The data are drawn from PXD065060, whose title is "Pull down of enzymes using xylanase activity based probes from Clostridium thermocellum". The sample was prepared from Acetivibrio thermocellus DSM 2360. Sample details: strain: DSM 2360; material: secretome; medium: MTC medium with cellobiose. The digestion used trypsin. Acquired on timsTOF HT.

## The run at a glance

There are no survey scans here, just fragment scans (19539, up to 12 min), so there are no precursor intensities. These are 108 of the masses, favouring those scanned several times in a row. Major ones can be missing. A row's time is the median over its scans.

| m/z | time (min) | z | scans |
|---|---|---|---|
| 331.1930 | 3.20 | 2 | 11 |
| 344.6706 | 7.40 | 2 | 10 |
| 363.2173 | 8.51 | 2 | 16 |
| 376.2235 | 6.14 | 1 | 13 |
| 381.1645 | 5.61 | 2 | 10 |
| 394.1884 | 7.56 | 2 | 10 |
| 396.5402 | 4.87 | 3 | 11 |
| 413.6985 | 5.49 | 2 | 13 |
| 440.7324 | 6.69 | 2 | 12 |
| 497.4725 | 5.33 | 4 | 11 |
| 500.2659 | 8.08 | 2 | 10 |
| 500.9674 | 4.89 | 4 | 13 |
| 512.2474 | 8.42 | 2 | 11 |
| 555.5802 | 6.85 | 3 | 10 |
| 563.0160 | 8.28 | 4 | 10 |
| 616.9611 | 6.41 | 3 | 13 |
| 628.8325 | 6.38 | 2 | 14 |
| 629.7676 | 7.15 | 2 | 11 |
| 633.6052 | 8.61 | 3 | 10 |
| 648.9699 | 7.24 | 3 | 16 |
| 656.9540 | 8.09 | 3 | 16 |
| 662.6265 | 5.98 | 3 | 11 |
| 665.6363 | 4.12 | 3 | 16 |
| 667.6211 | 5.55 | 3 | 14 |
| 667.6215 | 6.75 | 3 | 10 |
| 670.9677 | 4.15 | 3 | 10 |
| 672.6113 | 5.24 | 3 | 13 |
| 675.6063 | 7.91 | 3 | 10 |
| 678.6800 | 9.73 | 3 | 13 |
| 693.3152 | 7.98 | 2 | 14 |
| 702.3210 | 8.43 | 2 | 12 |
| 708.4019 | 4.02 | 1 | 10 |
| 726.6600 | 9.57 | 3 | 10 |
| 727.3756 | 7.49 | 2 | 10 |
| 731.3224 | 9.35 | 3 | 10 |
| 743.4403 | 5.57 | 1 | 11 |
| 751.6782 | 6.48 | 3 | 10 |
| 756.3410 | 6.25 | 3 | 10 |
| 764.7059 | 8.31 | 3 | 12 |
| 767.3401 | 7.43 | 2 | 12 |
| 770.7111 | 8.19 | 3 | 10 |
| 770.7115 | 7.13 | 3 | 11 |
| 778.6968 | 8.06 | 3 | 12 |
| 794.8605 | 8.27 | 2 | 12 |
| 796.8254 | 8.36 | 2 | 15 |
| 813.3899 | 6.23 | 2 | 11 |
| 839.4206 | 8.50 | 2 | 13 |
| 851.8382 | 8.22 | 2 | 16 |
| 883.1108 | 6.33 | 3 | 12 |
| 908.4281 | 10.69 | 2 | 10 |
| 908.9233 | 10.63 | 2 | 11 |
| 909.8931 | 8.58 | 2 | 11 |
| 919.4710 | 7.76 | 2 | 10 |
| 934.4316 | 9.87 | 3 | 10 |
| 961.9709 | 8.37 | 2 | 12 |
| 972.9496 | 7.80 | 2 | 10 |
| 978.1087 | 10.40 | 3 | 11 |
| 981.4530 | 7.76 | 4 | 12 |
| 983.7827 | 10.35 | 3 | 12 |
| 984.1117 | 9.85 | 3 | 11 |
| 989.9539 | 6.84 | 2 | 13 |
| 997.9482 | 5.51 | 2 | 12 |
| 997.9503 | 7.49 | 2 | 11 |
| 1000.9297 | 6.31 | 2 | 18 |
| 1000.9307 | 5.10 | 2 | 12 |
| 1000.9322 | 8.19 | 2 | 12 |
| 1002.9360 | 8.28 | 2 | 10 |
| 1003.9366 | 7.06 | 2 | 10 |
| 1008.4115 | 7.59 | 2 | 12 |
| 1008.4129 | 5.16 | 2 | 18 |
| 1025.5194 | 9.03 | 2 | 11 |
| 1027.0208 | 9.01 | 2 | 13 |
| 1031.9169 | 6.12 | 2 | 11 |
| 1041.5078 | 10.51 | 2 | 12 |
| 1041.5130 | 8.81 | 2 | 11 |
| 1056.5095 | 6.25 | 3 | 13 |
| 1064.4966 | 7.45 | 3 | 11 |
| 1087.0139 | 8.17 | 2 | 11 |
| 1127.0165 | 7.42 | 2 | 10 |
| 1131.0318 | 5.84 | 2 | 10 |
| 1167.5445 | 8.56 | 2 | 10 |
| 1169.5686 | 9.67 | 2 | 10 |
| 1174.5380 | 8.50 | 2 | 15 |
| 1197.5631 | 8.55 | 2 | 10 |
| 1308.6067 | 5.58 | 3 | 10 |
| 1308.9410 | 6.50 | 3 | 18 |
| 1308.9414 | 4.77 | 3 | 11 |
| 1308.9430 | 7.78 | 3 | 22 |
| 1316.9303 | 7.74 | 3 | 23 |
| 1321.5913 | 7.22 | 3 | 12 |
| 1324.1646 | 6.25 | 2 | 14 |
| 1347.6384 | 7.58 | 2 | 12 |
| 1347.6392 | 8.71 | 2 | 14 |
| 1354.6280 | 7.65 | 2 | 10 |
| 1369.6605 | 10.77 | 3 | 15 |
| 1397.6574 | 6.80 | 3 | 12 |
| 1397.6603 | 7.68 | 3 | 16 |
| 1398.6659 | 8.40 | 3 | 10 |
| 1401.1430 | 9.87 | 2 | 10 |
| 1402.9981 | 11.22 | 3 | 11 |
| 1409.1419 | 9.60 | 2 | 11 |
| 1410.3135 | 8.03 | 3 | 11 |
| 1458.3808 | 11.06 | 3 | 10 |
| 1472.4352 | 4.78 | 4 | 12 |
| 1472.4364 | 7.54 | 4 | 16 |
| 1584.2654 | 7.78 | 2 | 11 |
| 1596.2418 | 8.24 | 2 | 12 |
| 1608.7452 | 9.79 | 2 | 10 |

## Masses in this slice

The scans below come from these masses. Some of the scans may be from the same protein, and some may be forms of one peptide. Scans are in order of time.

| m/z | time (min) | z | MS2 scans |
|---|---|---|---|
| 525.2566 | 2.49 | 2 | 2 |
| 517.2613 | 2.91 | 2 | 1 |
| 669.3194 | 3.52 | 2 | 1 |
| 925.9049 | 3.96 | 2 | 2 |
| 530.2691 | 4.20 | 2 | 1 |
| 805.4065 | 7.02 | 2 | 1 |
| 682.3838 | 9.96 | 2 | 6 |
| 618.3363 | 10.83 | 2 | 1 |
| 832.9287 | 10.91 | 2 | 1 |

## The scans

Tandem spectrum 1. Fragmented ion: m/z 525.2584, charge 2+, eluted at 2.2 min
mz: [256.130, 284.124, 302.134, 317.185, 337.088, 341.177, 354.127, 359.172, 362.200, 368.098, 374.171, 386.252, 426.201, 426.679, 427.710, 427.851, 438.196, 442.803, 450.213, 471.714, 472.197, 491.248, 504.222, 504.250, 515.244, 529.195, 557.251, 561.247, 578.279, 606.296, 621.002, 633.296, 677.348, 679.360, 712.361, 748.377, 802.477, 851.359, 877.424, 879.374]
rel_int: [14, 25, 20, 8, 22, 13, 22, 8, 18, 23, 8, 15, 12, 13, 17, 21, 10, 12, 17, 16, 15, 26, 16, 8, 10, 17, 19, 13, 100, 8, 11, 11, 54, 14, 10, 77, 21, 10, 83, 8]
Proposed sequence: ATEAVSENTK
Est. probability: 0.99
Alternative assignments: none
Peak assignments: 362.200 (y3), 491.248 (y4), 578.279 (y5), 677.348 (y6), 748.377 (y7), 877.424 (y8), 302.134 (b3), 561.247 (y5-NH3), 284.124 (b3-H2O)

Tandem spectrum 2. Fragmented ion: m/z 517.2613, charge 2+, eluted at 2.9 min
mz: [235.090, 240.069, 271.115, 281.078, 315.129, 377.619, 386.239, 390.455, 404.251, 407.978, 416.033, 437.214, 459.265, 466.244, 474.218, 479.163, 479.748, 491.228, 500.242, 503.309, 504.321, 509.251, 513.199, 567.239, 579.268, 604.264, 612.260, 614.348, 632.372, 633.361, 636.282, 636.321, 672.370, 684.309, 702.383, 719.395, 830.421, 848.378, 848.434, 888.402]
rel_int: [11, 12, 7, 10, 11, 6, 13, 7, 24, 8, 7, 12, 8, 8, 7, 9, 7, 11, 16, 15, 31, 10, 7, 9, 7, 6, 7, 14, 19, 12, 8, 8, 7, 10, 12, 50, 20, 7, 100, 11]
Proposed sequence: NAESQKQTK
Est. probability: 0.90
Alternative assignments: none
Peak assignments: 504.321 (y4), 632.372 (y5), 719.395 (y6), 848.434 (y7), 315.129 (b3), 702.383 (y6-NH3), 830.421 (y7-H2O), 513.199 (b5-NH3)

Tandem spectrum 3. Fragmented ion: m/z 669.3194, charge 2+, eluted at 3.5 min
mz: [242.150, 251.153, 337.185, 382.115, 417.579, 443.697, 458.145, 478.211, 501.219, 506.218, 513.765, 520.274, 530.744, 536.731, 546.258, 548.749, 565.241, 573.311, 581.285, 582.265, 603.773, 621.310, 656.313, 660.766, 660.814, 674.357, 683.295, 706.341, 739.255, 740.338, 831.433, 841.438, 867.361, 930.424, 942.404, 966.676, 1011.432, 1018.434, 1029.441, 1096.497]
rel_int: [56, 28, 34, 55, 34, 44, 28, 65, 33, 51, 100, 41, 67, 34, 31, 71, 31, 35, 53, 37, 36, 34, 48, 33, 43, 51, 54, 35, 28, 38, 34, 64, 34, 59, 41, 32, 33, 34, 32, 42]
Proposed sequence: IQPGTGTTEYDR
Est. probability: 0.60
Alternative assignments: anything else (0.40)
Peak assignments: 683.295 (y5), 942.404 (y8), 1096.497 (y10), 548.749 (y10^2+), 242.150 (b2), 603.773 (y11-H2O^2+), 660.814 (p-NH3^2+)

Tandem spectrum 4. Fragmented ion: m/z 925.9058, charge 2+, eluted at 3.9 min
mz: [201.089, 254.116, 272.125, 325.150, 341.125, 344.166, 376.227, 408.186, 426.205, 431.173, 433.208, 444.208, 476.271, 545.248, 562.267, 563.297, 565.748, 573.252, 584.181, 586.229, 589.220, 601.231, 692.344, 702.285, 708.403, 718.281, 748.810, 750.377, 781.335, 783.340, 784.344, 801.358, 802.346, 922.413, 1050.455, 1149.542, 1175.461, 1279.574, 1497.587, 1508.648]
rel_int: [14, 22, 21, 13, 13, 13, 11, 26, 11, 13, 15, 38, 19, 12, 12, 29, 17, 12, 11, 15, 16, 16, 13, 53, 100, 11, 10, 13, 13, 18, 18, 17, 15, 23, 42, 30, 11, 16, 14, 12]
Proposed sequence: EAAATEEVEDGGESTEVK
Est. probability: 0.99
Alternative assignments: none
Peak assignments: 476.271 (y4), 563.297 (y5), 692.344 (y6), 1050.455 (y10), 1149.542 (y11), 1508.648 (y14), 201.089 (b2), 272.125 (b3), 444.208 (b5), 573.252 (b6), 702.285 (b7), 801.358 (b8), 781.335 (y15-H2O^2+), 254.116 (b3-H2O), 325.150 (b4-H2O), 426.205 (b5-H2O), 783.340 (b8-H2O), 431.173 (int ATEE)

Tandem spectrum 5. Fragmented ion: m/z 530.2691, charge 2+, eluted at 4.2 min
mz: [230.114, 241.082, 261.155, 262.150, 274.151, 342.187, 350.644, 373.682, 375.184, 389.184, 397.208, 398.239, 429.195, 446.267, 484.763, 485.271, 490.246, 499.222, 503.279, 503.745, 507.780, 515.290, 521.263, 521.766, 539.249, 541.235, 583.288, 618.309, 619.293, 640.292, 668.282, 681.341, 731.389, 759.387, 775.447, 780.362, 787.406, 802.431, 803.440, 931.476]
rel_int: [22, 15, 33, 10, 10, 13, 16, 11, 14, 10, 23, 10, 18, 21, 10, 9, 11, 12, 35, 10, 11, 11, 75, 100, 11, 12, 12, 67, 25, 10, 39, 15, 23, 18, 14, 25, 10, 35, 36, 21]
Proposed sequence: QEALDEINK
Est. probability: 0.99
Alternative assignments: none
Peak assignments: 261.155 (y2), 503.279 (y4), 618.309 (y5), 731.389 (y6), 802.431 (y7), 931.476 (y8), 485.271 (y4-H2O), 241.082 (b2-NH3), 539.249 (b5-H2O), 668.282 (b6-H2O), 230.114 (a2), 521.263 (p-H2O^2+), 521.766 (p-NH3^2+), 429.195 (int EALD), 803.440 (y7 13C)

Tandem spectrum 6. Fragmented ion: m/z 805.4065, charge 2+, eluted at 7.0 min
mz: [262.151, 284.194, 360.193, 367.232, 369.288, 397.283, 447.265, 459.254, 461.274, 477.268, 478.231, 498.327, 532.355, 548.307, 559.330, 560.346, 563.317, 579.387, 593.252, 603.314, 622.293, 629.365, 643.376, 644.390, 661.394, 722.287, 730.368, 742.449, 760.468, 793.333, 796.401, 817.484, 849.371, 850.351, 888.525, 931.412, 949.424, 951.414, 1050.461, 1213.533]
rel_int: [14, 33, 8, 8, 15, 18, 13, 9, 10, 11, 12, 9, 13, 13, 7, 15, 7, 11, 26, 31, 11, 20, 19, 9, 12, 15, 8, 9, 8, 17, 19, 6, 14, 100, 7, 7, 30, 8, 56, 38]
Proposed sequence: IAVLYTVGAEN(deam)SESR
Est. probability: 0.98
Alternative assignments: none
Peak assignments: 262.151 (y2), 478.231 (y4), 593.252 (y5), 722.287 (y6), 793.333 (y7), 850.351 (y8), 949.424 (y9), 1050.461 (y10), 1213.533 (y11), 284.194 (b3), 397.283 (b4), 560.346 (b5), 661.394 (b6), 760.468 (b7), 817.484 (b8), 888.525 (b9), 931.412 (y9-H2O), 643.376 (b6-H2O), 742.449 (b7-H2O), 369.288 (a4), 796.401 (p-H2O^2+), 447.265 (int AVLY)

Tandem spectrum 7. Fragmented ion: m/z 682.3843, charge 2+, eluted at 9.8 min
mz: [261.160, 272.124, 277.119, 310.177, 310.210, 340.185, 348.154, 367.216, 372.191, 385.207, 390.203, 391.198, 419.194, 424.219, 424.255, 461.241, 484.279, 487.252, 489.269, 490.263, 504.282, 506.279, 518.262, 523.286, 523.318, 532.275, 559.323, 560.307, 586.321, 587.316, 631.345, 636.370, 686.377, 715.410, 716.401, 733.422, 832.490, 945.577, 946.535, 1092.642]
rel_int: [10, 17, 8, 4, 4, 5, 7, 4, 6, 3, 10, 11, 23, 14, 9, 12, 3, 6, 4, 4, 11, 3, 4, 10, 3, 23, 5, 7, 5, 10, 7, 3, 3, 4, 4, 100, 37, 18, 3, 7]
Proposed sequence: AAEFLVPLVNYK
Est. probability: 0.99
Alternative assignments: none
Peak assignments: 310.177 (y2), 424.219 (y3), 523.286 (y4), 636.370 (y5), 733.422 (y6), 367.216 (y6^2+), 832.490 (y7), 945.577 (y8), 1092.642 (y9), 272.124 (b3), 419.194 (b4), 532.275 (b5), 631.345 (b6), 716.401 (y6-NH3), 391.198 (a4), 504.282 (a5), 261.160 (int FL), 277.119 (int EF), 310.210 (int LVP), 348.154 (int AEF), 372.191 (int EFL-H2O), 390.203 (int EFL), 424.255 (int PLVN), 461.241 (int AEFL), 489.269 (int EFLV), 490.263 (int LVNY), 587.316 (int PLVNY)

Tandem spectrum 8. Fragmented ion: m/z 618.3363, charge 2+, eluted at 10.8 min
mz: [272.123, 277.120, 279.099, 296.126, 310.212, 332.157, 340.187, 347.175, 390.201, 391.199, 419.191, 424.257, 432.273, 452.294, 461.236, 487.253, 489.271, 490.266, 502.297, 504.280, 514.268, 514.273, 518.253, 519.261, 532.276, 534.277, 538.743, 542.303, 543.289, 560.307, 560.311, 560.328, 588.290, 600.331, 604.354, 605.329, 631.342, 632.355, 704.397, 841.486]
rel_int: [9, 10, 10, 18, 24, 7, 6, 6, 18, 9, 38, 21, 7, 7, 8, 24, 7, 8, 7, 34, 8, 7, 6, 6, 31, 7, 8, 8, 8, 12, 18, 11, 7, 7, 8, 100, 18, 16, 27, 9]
Against scan 7, the neutral mass is about 128.10 Da lighter. Recurring here: that scan's b3, b4, b5 and b6. Moved by the same mass: that scan's y3 to 296.126 (y2 here), y6 to 605.329 (y5 here), y7 to 704.397 (y6 here).
Proposed sequence: AAEFLVPLVNY
Est. probability: 0.99
Alternative assignments: none
Peak assignments: 296.126 (y2), 605.329 (y5), 704.397 (y6), 272.123 (b3), 419.191 (b4), 532.276 (b5), 631.342 (b6), 841.486 (b8), 279.099 (y2-NH3), 490.266 (y4-H2O), 514.268 (b5-H2O), 391.199 (a4), 504.280 (a5), 277.120 (int EF), 310.212 (int LVP), 390.201 (int EFL), 424.257 (int PLVN), 461.236 (int AEFL), 489.271 (int EFLV)

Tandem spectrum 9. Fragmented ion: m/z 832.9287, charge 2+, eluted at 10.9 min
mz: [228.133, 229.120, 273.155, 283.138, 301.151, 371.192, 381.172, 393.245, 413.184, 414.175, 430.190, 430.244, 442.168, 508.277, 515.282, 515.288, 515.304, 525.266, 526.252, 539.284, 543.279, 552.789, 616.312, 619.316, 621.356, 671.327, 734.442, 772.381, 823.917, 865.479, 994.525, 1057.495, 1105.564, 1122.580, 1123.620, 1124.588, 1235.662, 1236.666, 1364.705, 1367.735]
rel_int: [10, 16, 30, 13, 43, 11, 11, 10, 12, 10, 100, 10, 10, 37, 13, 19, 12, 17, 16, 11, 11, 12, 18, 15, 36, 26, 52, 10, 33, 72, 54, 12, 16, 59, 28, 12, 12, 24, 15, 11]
Proposed sequence: NSVELQEMLLDFVK
Est. probability: 0.99
Alternative assignments: none
Peak assignments: 393.245 (y3), 508.277 (y4), 621.356 (y5), 734.442 (y6), 865.479 (y7), 994.525 (y8), 1122.580 (y9), 1235.662 (y10), 1364.705 (y11), 301.151 (b3), 430.190 (b4), 543.279 (b5), 671.327 (b6), 1105.564 (y9-NH3), 552.789 (y9-H2O^2+), 283.138 (b3-H2O), 525.266 (b5-H2O), 526.252 (b5-NH3), 273.155 (a3), 515.282 (a5), 823.917 (p-H2O^2+), 371.192 (int ELQ)

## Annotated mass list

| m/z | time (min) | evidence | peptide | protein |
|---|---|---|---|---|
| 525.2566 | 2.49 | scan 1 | ATEAVSENTK | YtxH domain-containing protein (A3DBI8) |
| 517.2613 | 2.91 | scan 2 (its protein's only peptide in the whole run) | NAESQKQTK | Protein HflK (A3DD71) (rests on one peptide) |
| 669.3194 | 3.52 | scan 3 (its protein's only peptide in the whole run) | IQPGTGTTEYDR (uncertain) | Type 1 encapsulin shell protein (A3DFK3), if the peptide is right (rests on one peptide) |
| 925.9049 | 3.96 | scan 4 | EAAATEEVEDGGESTEVK | YtxH domain-containing protein (A3DBI8) |
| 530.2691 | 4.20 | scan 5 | QEALDEINK | Copper amine oxidase-like domain-containing protein (A3DGQ2) |
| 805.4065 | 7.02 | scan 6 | IAVLYTVGAEN(deam)SESR | Periplasmic binding protein/LacI transcriptional regulator (A3DCF2) |
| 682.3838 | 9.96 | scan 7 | AAEFLVPLVNYK | Periplasmic binding protein/LacI transcriptional regulator (A3DCF2) |
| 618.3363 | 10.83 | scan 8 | AAEFLVPLVNY | Periplasmic binding protein/LacI transcriptional regulator (A3DCF2) |
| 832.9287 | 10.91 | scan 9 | NSVELQEMLLDFVK | Copper amine oxidase-like domain-containing protein (A3DGQ2) |

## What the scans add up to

- Scans 1 and 4: 2 peptides of YtxH domain-containing protein (Cthe_0076, A3DBI8). These scans cover residues 63-72 and 111-128 of its 129 residues.
- Scans 5 and 9: 2 peptides of Copper amine oxidase-like domain-containing protein (Cthe_1912, A3DGQ2). These scans cover residues 178-191 and 270-278 of its 535 residues.
- Scans 6, 7 and 8: 3 peptides of Periplasmic binding protein/LacI transcriptional regulator (Cthe_0393, A3DCF2). These scans cover residues 151-162 and 165-179 of its 321 residues.